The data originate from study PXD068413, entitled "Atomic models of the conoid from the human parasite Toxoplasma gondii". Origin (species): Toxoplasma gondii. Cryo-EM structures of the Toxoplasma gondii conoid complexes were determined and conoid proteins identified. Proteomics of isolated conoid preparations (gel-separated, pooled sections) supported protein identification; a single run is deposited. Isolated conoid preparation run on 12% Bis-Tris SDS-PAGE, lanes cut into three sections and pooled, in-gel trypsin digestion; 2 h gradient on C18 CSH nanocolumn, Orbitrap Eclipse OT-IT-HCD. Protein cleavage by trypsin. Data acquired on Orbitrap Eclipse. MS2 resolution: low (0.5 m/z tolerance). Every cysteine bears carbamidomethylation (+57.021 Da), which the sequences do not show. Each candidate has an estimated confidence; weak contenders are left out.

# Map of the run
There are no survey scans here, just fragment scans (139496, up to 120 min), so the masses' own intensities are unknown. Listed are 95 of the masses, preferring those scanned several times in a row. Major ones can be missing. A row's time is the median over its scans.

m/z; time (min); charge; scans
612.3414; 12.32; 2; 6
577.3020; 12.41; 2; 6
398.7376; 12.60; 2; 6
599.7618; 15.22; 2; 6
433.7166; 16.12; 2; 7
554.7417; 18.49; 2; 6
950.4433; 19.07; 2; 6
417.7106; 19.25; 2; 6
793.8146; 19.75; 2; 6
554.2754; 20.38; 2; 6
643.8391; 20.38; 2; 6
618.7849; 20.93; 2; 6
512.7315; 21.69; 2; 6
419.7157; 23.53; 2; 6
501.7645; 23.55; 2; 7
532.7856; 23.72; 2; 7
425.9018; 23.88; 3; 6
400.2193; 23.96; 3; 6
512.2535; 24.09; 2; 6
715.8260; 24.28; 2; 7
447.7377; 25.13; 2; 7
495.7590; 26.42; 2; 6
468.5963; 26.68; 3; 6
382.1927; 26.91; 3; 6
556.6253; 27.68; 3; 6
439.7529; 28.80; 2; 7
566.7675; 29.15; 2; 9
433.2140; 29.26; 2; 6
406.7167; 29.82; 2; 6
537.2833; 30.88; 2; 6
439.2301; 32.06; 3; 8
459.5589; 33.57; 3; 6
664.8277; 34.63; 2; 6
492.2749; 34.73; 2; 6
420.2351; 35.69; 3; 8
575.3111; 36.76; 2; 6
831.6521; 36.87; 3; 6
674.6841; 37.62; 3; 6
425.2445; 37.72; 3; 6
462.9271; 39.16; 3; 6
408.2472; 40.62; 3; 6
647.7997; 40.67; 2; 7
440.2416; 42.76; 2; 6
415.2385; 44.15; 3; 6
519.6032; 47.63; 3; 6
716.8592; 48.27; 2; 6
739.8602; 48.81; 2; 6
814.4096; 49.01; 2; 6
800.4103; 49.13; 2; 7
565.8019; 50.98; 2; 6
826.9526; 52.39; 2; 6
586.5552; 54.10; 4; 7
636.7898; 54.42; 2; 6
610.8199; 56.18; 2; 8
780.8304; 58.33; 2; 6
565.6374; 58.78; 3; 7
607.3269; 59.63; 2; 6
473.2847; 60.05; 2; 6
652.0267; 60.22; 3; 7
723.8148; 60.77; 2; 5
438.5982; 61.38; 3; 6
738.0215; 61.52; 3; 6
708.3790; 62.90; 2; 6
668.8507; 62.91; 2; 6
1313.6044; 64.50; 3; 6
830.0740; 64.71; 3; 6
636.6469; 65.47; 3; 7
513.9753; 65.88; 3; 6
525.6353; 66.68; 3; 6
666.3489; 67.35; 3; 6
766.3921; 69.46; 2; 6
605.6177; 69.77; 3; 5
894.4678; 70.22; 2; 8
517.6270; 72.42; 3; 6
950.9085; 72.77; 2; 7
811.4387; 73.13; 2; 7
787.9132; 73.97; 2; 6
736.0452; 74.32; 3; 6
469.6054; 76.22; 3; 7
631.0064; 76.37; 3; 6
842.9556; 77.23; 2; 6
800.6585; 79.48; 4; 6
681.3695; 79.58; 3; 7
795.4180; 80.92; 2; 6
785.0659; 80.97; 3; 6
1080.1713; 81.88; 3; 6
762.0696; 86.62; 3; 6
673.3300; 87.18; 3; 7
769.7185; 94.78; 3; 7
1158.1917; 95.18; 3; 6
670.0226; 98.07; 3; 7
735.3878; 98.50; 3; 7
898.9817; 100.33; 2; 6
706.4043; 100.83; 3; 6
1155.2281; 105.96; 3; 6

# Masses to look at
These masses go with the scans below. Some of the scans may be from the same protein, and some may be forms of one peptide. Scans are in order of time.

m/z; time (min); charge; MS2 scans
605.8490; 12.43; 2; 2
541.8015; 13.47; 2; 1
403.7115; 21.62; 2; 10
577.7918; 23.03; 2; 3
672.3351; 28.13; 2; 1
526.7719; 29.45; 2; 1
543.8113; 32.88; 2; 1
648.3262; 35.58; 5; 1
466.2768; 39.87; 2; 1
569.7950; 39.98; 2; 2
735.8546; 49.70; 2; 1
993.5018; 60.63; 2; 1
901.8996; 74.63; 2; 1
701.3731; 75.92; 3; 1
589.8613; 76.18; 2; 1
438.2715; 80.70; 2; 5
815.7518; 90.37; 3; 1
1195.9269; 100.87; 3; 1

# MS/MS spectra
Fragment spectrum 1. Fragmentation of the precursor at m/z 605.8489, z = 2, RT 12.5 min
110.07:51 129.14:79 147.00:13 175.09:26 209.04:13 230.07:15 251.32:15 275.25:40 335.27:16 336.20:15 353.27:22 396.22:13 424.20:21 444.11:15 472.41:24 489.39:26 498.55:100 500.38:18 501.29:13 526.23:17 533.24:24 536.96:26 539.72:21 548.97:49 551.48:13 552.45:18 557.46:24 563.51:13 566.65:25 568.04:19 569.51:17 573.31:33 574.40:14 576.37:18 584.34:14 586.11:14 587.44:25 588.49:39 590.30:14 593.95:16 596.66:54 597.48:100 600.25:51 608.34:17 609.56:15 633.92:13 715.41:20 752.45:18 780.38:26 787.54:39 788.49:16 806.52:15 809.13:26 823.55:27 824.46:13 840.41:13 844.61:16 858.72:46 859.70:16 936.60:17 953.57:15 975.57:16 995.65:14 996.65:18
Assignments: 275.25: y2 +KK; 587.44: y5 +QAI; 787.54: y7 +TV; 858.72: y8 +A; 995.65: y9 +H; 498.55: y9(2+); 548.97: y10(2+) +T; 353.27: b3 +NTH; 424.20: b4 +A; 752.45: b7 +TVQ; 823.55: b8 +A; 936.60: b9 +I; 129.14: y1-H2O; 335.27: b3-H2O; 806.52: b8-NH3; 396.22: a4; 596.66: precursor-H2O(2+); 110.07: immonium H; 788.49: y7 13C; 824.46: b8 13C; 859.70: y8 13C
Candidates:
1. NTHATVQAIKK (confidence 0.99)
From: Ribosomal protein RPL17 (RPL17, A0A125YQZ8)

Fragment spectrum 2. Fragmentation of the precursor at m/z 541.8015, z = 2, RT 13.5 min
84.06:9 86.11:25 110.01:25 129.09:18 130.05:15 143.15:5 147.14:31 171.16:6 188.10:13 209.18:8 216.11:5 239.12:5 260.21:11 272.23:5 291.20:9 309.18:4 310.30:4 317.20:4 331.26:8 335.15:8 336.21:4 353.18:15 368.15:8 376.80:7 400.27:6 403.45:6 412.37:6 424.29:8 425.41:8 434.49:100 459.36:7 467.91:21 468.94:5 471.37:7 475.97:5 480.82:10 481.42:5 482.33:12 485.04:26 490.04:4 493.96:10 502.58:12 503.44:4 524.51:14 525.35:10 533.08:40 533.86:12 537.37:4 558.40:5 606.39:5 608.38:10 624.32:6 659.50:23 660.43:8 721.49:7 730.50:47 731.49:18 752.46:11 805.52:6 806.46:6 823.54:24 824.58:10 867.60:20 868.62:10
Against scan 1, this peptide measures about 128.09 Da lighter. Shared peaks include that scan's b3, b4, b7 and b8. Shifted by that mass: that scan's y2 to 147.14 (y1 here), y5 to 459.36 (y4 here), y7 to 659.50 (y6 here), y8 to 730.50 (y7 here), y9 to 867.60 (y8 here).
Assignments: 147.14: y1 +K; 260.21: y2 +I; 331.26: y3 +A; 459.36: y4 +Q; 558.40: y5 +V; 659.50: y6 +T; 730.50: y7 +A; 867.60: y8 +H; 434.49: y8(2+); 485.04: y9(2+) +T; 216.11: b2 +NT; 353.18: b3 +H; 424.29: b4 +A; 525.35: b5 +T; 624.32: b6 +V; 752.46: b7 +Q; 823.54: b8 +A; 129.09: y1-H2O; 335.15: b3-H2O; 606.39: b6-H2O; 805.52: b8-H2O; 188.10: a2; 533.08: precursor-H2O(2+); 86.11: immonium L/I; 110.01: immonium H; 660.43: y6 13C; 731.49: y7 13C; 824.58: b8 13C; 868.62: y8 13C
Candidates:
1. NTHATVQAIK (confidence 0.99)
From: Ribosomal protein RPL17 (RPL17, A0A125YQZ8)

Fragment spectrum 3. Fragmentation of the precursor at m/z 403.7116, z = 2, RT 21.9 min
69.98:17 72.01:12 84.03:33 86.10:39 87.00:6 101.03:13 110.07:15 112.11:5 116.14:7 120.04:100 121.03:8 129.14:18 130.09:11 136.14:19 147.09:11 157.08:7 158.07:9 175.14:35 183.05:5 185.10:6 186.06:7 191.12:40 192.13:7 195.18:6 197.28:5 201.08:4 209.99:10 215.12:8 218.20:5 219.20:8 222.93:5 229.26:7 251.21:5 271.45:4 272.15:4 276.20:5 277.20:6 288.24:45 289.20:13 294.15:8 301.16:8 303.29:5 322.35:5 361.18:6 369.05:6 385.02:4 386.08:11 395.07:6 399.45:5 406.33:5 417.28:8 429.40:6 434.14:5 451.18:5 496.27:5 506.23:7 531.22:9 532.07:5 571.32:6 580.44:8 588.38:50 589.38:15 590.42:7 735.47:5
Assignments: 175.14: y1 +R; 288.24: y2 +L; 531.22: y4 +QD; 588.38: y5 +G; 735.47: y6 +F; 219.20: b2 +AF; 276.20: b3 +G; 158.07: y1-NH3; 571.32: y5-NH3; 201.08: b2-H2O; 191.12: a2; 86.10: immonium L/I; 120.04: immonium F; 589.38: y5 13C
Candidates:
1. AFGQDLR (confidence 0.75)
From: Ribosomal protein RPL17 (RPL17, A0A125YQZ8), if the peptide is right

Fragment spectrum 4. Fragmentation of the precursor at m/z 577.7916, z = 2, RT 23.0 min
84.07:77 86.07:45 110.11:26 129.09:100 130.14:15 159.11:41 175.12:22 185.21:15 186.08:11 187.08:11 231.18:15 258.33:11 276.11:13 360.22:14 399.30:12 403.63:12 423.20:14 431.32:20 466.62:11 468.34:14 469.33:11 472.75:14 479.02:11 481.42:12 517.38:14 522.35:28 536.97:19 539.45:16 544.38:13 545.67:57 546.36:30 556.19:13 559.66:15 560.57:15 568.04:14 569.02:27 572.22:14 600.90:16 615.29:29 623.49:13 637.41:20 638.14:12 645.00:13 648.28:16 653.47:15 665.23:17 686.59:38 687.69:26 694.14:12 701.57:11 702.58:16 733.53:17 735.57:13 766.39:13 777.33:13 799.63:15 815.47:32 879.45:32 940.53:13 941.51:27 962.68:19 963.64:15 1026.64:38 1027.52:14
Assignments: 423.20: y3 +M(ox)EK; 522.35: y4 +V; 637.41: y5 +D; 766.39: y6 +E; 879.45: y7 +L; 1026.64: y8 +F; 129.09: y1-H2O; 258.33: b2-H2O; 615.29: b5-H2O; 276.11: y2 or b2; 569.02: precursor-H2O(2+); 86.07: immonium L/I; 1027.52: y8 13C
Candidates:
1. KFLEDVM(ox)EK (confidence 0.99)
From: Ribosomal protein RPL17 (RPL17, A0A125YQZ8)

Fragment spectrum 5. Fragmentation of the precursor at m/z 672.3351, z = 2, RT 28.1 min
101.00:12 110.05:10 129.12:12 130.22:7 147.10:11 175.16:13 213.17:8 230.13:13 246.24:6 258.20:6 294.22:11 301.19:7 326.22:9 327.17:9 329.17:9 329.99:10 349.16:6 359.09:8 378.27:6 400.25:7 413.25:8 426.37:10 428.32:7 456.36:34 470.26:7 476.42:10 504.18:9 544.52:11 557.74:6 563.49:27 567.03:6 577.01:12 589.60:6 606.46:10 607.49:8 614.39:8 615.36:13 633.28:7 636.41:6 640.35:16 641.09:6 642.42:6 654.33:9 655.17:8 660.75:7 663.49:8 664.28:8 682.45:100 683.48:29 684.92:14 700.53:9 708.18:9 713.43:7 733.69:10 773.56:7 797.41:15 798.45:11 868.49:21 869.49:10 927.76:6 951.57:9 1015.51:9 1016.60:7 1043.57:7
Assignments: 175.16: y1 +R; 246.24: y2 +A; 456.36: y4 +PL; 682.45: y6 +PE; 797.41: y7 +D; 868.49: y8 +A; 1015.51: y9 +M(ox); 329.17: b3 +LSQ; 563.49: y10-H2O(2+); 301.19: a3; 663.49: precursor-H2O(2+); 683.48: y6 13C; 869.49: y8 13C; 1016.60: y9 13C
Candidates:
1. LSQM(ox)ADPEPLAR (confidence 0.99)
From: Protein kinase domain-containing protein (TGME49_321650, S8F8L2)

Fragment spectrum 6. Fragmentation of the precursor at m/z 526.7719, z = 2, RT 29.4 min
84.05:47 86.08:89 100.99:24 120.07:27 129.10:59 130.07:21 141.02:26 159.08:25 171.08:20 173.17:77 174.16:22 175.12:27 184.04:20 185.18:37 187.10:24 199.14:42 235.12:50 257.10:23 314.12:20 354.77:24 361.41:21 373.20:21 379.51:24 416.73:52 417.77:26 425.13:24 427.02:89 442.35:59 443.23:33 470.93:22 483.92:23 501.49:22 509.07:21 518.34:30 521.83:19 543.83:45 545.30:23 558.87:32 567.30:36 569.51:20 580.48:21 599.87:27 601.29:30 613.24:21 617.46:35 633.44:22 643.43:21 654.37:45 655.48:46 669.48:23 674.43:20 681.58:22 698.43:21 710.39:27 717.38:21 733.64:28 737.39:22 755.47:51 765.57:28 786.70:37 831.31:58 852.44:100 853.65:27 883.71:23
Assignments: 175.12: y1 +R; 567.30: y5; 654.37: y6 +S; 755.47: y7 +T; 852.44: y8 +P; 427.02: y8(2+); 737.39: y7-H2O; 173.17: a2; 86.08: immonium L/I; 120.07: immonium F
Candidates:
1. SLPTSSSAFR (confidence 0.99)
From: Protein kinase domain-containing protein (TGME49_321650, S8F8L2)

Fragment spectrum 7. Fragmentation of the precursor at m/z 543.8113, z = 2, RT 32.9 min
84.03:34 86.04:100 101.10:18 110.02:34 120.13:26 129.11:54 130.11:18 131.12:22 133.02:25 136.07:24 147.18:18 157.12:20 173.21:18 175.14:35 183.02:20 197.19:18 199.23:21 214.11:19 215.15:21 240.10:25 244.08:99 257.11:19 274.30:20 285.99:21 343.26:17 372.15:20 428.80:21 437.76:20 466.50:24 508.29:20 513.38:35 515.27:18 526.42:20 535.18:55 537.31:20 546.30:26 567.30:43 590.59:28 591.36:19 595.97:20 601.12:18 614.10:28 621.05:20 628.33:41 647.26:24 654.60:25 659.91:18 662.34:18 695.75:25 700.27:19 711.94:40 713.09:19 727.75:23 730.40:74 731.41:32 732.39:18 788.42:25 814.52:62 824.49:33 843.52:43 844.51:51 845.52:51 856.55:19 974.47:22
Assignments: none
Candidates: none found

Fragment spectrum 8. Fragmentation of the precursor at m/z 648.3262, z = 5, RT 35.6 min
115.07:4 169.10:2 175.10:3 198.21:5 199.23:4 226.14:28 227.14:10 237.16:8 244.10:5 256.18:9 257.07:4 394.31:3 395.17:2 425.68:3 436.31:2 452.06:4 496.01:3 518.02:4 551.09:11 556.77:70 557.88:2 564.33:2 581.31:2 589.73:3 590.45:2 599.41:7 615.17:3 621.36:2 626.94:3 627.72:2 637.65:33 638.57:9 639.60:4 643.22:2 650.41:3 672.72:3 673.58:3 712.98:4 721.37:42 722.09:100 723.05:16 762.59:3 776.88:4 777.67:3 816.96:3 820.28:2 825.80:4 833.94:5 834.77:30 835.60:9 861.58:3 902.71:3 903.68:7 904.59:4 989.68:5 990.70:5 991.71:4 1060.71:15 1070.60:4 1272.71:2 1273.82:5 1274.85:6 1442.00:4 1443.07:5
Assignments: none
Candidates: no confident match

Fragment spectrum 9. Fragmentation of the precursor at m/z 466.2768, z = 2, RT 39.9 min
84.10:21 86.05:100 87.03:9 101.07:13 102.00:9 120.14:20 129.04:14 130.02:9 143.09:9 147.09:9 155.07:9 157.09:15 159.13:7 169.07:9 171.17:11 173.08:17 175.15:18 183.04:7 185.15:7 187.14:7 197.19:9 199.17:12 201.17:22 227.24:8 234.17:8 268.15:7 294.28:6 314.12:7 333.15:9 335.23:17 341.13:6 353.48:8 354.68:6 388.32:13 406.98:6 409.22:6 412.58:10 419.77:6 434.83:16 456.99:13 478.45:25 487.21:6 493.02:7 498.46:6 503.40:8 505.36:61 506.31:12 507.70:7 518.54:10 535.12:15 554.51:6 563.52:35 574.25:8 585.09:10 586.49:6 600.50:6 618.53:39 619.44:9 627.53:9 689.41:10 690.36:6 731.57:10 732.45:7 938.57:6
Assignments: 147.09: y1 +K; 234.17: y2 +S; 335.23: y3 +T; 505.36: y5 +GL; 618.53: y6 +I; 731.57: y7 +L; 201.17: b2 +EA; 314.12: b3 +L; 600.50: y6-H2O; 183.04: b2-H2O; 409.22: b4-H2O; 173.08: a2; 86.05: immonium L/I; 506.31: y5 13C; 619.44: y6 13C
Candidates:
1. EALIGLTSK (confidence 0.99)
From: Protein kinase domain-containing protein (TGME49_321650, S8F8L2)

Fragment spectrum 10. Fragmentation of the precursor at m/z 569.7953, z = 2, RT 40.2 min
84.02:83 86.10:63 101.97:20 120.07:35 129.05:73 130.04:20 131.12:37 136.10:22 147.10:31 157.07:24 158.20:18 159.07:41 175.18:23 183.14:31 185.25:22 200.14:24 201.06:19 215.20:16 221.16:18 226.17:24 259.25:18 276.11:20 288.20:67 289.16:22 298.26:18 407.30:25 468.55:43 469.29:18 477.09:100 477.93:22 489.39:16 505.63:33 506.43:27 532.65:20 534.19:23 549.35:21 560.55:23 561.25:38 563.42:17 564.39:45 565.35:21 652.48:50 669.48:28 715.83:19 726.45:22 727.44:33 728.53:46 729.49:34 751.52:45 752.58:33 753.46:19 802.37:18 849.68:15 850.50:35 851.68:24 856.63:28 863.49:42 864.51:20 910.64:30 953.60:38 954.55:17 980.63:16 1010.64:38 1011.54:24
Relative to scan 4, the neutral mass is about 15.99 Da lighter. Shifted by that mass: that scan's y3 to 407.30, y7 to 863.49, y8 to 1010.64.
Assignments: 147.10: y1 +K; 407.30: y3 +ME; 863.49: y7; 1010.64: y8 +F; 129.05: y1-H2O; 259.25: b2-NH3 or y2-NH3; 276.11: y2 or b2; 561.25: precursor-H2O(2+); 86.10: immonium L/I; 120.07: immonium F; 864.51: y7 13C; 1011.54: y8 13C
Candidates:
1. KFLEDVMEK (confidence 0.99)
From: Ribosomal protein RPL17 (RPL17, A0A125YQZ8)

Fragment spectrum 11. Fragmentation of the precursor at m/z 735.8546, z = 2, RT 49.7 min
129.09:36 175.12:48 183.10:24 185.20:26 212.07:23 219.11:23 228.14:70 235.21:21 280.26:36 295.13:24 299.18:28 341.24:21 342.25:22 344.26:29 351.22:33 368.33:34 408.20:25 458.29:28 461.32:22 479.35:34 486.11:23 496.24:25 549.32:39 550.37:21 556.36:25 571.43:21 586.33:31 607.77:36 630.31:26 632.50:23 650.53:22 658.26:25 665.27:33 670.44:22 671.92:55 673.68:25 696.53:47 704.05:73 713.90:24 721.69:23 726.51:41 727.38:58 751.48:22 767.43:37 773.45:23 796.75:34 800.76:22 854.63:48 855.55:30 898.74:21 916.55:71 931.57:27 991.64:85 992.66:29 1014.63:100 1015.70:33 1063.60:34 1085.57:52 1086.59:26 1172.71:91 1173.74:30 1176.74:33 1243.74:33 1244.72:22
Assignments: 175.12: y1 +R; 549.32: y5; 696.53: y6 +F; 767.43: y7 +A; 854.63: y8 +S; 1014.63: y9 +C; 1085.57: y10 +A; 1172.71: y11 +S; 1243.74: y12 +A; 671.92: y13(2+) +V; 129.09: b2 +AG; 228.14: b3 +V; 299.18: b4 +A; 368.33: b5-H2O; 726.51: precursor-H2O(2+); 855.55: y8 13C; 1015.70: y9 13C; 1086.59: y10 13C; 1173.74: y11 13C; 1244.72: y12 13C
Candidates:
1. AGVASACSAFSSSLR (confidence 0.99)
From: Transmembrane protein (TGME49_213240, S8F5T8)

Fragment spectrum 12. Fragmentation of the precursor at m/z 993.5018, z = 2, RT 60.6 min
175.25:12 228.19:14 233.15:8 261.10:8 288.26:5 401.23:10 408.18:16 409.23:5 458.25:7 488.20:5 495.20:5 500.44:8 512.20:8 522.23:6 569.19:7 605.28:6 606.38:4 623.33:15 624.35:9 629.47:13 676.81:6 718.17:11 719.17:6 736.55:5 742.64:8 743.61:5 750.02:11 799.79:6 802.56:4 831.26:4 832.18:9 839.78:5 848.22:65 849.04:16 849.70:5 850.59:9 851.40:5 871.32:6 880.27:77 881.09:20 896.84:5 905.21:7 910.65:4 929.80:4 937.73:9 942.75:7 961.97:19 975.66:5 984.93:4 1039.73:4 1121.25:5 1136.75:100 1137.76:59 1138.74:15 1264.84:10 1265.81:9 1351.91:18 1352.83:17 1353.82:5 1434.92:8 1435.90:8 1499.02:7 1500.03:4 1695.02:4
Assignments: 175.25: y1 +R; 288.26: y2 +L; 401.23: y3 +I; 500.44: y4 +V; 629.47: y5 +E; 742.64: y6 +I; 1039.73: y8 +CH; 1136.75: y9 +P; 569.19: y9(2+); 1264.84: y10 +Q; 1351.91: y11 +S; 676.81: y11(2+); 1499.02: y12 +M(ox); 750.02: y12(2+); 880.27: y14(2+) +PY; 228.19: b2 +IN; 488.20: b4 +PY; 850.59: b7 +M(ox)SQ; 743.61: y6 13C; 851.40: b7 13C; 1137.76: y9 13C; 1265.81: y10 13C; 1352.83: y11 13C; 1500.03: y12 13C
Candidates:
1. INPYM(ox)SQPCHIEVILR (confidence 0.99)
From: Ribosomal protein RPL17 (RPL17, A0A125YQZ8)

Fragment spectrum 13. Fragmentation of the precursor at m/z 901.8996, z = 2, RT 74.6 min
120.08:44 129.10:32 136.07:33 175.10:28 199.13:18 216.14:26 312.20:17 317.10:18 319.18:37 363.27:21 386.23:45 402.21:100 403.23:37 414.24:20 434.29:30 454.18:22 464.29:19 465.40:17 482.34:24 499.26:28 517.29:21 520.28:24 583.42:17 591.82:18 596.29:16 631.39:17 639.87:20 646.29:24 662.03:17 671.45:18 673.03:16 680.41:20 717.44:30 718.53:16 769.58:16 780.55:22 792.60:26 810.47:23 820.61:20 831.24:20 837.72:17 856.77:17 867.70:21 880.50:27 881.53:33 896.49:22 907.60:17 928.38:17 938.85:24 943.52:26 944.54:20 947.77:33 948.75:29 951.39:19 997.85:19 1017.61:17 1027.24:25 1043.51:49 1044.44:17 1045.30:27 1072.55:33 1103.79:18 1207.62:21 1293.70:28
Assignments: 402.21: y4; 517.29: y5 +D; 646.29: y6 +E; 717.44: y7 +A; 880.50: y8 +Y; 1043.51: y9 +Y; 1293.70: y11 +SY; 216.14: b3 +GGT; 363.27: b4 +F; 129.10: y1-H2O; 499.26: y5-H2O; 482.34: a5; 120.08: immonium F; 136.07: immonium Y; 403.23: y4 13C; 718.53: y7 13C; 1044.44: y9 13C
Candidates:
1. GGTFFSYYYAEDPASK (confidence 0.99)
From: RecQ-mediated genome instability protein 1 (TGME49_220260, S8F5M1)

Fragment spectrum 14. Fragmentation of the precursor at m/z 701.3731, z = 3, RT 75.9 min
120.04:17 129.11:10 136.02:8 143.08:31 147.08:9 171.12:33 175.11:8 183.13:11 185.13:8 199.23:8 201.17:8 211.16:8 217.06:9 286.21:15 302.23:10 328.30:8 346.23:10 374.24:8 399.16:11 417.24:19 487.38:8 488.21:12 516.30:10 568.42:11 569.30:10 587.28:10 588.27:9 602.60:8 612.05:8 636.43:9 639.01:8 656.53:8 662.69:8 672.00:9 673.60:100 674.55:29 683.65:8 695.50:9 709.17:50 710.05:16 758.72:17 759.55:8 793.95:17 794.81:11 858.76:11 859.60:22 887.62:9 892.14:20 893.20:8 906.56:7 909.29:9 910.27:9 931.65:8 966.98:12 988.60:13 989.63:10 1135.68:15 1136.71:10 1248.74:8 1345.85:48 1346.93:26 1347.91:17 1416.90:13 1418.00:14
Assignments: 147.08: y1 +K; 859.60: y8; 988.60: y9 +E; 1135.68: y10 +F; 568.42: y10(2+); 1248.74: y11 +L; 417.24: y11(3+); 1345.85: y12 +P; 1416.90: y13 +A; 709.17: y13(2+); 758.72: y14(2+) +V; 793.95: y15(2+) +A; 858.76: y16(2+) +E; 909.29: y17(2+) +T; 966.98: y18(2+) +D; 171.12: b2 +VA; 286.21: b3 +D; 516.30: b5 +TE; 587.28: b6 +A; 129.11: y1-H2O; 656.53: y6-NH3; 143.08: a2; 673.60: y12(2+) or y6; 695.50: precursor-H2O(3+); 120.04: immonium F; 989.63: y9 13C; 1136.71: y10 13C; 1346.93: y12 13C; 1418.00: y13 13C
Candidates:
1. VADTEAVAPLFEGEGKDILK (confidence 0.99)
From: Protein kinase domain-containing protein (TGME49_321650, S8F8L2)

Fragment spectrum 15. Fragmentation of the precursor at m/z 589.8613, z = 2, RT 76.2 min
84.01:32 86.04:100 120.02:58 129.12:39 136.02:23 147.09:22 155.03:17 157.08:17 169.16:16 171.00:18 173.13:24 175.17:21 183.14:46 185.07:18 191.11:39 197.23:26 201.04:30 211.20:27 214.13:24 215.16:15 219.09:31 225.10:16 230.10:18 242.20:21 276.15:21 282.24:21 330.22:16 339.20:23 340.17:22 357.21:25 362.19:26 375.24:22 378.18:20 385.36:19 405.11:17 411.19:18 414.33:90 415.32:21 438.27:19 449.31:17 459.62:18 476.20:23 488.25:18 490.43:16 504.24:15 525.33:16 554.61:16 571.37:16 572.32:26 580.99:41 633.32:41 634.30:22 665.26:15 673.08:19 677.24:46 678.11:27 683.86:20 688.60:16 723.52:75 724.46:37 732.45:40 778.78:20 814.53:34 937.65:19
Assignments: 147.09: y1 +K; 414.33: y4 +PGL; 723.52: y7 +PLV; 937.65: y9 +DV; 242.20: b2 +QL; 357.21: b3 +D; 129.12: y1-H2O; 225.10: b2-NH3; 339.20: b3-H2O; 438.27: b4-H2O; 214.13: a2; 580.99: precursor-H2O(2+); 86.04: immonium L/I; 415.32: y4 13C; 724.46: y7 13C
Candidates:
1. QLDVPLVPGLK (confidence 0.95)
From: RecQ-mediated genome instability protein 1 (TGME49_220260, S8F5M1)

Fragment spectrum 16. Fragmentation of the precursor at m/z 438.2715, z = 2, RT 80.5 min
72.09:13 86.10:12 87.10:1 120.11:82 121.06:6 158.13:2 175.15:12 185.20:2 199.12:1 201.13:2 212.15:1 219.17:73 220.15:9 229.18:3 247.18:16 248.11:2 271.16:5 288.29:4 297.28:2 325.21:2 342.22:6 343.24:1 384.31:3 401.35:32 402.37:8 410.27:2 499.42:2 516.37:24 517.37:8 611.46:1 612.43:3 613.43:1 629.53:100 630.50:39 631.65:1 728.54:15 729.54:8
Assignments: 175.15: y1 +R; 288.29: y2 +L; 401.35: y3 +L; 516.37: y4 +D; 629.53: y5 +L; 728.54: y6 +V; 247.18: b2 +FV; 271.16: y2-NH3; 384.31: y3-NH3; 499.42: y4-NH3; 611.46: y5-H2O; 612.43: y5-NH3; 229.18: b2-H2O; 342.22: b3-H2O; 219.17: a2; 72.09: immonium V; 86.10: immonium L/I; 402.37: y3 13C; 517.37: y4 13C; 613.43: y5-NH3 13C; 630.50: y5 13C; 729.54: y6 13C
Candidates:
1. FVLDLLR (confidence 0.50)
2. FVIDLLR (confidence 0.50)
From: Ribosomal protein RPL17 (RPL17, A0A125YQZ8)

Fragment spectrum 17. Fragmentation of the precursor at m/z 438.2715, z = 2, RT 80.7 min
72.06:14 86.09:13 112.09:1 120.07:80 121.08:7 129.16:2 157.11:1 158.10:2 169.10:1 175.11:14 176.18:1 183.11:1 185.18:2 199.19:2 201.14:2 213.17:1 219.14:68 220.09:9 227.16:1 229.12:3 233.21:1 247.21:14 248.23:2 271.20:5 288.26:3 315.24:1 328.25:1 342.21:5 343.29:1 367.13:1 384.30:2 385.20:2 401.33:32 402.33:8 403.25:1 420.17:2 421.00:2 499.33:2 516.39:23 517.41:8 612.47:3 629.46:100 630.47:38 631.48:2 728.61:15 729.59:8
Assignments: 175.11: y1 +R; 288.26: y2 +L; 401.33: y3 +L; 516.39: y4 +D; 629.46: y5 +L; 728.61: y6 +V; 247.21: b2 +FV; 271.20: y2-NH3; 384.30: y3-NH3; 612.47: y5-NH3; 229.12: b2-H2O; 342.21: b3-H2O; 219.14: a2; 72.06: immonium V; 86.09: immonium L/I; 402.33: y3 13C; 517.41: y4 13C; 630.47: y5 13C; 729.59: y6 13C
Candidates:
1. FVLDLLR (confidence 0.50)
2. FVIDLLR (confidence 0.50)
From: Ribosomal protein RPL17 (RPL17, A0A125YQZ8)

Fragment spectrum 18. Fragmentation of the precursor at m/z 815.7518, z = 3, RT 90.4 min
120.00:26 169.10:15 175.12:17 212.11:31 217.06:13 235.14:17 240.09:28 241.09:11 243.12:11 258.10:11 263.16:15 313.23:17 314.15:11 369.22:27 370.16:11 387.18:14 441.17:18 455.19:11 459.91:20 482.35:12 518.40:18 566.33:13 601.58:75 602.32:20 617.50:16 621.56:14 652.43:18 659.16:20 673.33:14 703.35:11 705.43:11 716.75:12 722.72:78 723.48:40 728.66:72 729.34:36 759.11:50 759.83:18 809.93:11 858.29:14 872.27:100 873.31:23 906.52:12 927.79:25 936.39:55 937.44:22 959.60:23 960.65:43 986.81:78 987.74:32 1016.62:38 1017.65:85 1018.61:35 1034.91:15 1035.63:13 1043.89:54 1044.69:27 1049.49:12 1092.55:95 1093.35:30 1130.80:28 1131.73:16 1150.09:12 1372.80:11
Assignments: 175.12: y1 +R; 459.91: y7(2+); 1130.80: y9 +PD; 601.58: y10(2+) +A; 659.16: y11(2+) +D; 759.11: y13(2+) +AE; 872.27: y15(2+) +LI; 936.39: y16(2+) +Q; 986.81: y17(2+) +T; 1043.89: y18(2+) +N; 1092.55: y19(2+) +P; 728.66: y19(3+); 263.16: b2 +FD; 703.35: b6; 235.14: a2; 809.93: precursor-H2O(3+); 120.00: immonium F; 1131.73: y9 13C
Candidates:
1. FDPNTQLIAEDAPDRLFEVVR (confidence 0.98)
From: Protein kinase domain-containing protein (TGME49_321650, S8F8L2)

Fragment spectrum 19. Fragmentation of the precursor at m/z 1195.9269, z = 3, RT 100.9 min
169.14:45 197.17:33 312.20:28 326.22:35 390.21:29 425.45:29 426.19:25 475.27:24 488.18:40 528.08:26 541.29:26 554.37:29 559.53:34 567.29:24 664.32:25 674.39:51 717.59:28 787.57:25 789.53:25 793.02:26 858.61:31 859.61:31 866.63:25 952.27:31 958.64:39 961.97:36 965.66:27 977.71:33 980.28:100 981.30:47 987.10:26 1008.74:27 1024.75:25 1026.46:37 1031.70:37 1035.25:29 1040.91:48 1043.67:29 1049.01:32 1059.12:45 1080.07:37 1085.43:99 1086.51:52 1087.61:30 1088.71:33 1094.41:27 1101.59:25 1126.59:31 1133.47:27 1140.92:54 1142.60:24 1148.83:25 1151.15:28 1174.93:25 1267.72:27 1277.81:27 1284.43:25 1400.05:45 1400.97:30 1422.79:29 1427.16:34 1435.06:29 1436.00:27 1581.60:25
Assignments: 488.18: y4; 674.39: y5 +W; 789.53: y6 +D; 1422.79: y11; 980.28: y15(2+); 1085.43: y17(2+) +PL; 1400.05: y23(2+); 1435.06: y24(2+) +A; 326.22: b3 +LDP; 425.45: b4 +V; 787.57: b7 +YQA; 858.61: b8 +A; 1088.71: b10 +TE; 1008.74: b18(2+)
Candidates:
1. LDPVYQAATETVQPLPYEFFTEQKDWQNVK picked at isotope +1 (confidence 0.90)
From: Protein kinase domain-containing protein (TGME49_321650, S8F8L2)

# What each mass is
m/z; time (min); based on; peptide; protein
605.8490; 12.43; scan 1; NTHATVQAIKK; RPL17
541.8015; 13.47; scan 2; NTHATVQAIK; RPL17
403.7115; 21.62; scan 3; AFGQDLR (uncertain); RPL17, if the peptide is right
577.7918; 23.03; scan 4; KFLEDVM(ox)EK; RPL17
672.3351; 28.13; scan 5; LSQM(ox)ADPEPLAR; Protein kinase domain-containing protein (S8F8L2)
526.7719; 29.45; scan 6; SLPTSSSAFR; Protein kinase domain-containing protein (S8F8L2)
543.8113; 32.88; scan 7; not assigned; -
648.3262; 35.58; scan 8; not assigned; -
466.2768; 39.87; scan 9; EALIGLTSK; Protein kinase domain-containing protein (S8F8L2)
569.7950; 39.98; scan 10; KFLEDVMEK; RPL17
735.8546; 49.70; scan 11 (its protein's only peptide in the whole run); AGVASACSAFSSSLR; Transmembrane protein (S8F5T8) (rests on one peptide)
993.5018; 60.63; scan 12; INPYM(ox)SQPCHIEVILR; RPL17
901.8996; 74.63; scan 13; GGTFFSYYYAEDPASK; RecQ-mediated genome instability protein 1 (S8F5M1)
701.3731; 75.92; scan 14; VADTEAVAPLFEGEGKDILK; Protein kinase domain-containing protein (S8F8L2)
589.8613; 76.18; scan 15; QLDVPLVPGLK; RecQ-mediated genome instability protein 1 (S8F5M1)
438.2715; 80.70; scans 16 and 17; FVLDLLR (I or L uncertain); RPL17
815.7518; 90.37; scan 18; FDPNTQLIAEDAPDRLFEVVR; Protein kinase domain-containing protein (S8F8L2)
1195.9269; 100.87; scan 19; LDPVYQAATETVQPLPYEFFTEQKDWQNVK picked at isotope +1; Protein kinase domain-containing protein (S8F8L2)

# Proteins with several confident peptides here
- Scans 1, 2, 4, 10, 12, 16 and 17: 5 peptides of Ribosomal protein RPL17 (RPL17, A0A125YQZ8). These scans cover residues 28-38, 52-60, 96-102 and 142-157 of its 195 residues. Scan 3 may belong here too.
- Scans 5, 6, 9, 14, 18 and 19: 6 peptides of Protein kinase domain-containing protein (TGME49_321650, S8F8L2). These scans cover residues 405-414, 569-577, 750-761, 841-870, 949-969 and 1322-1341 of its 1375 residues.
- Scans 13 and 15: 2 peptides of RecQ-mediated genome instability protein 1 (TGME49_220260, S8F5M1). These scans cover residues 150-160 and 469-484 of its 596 residues.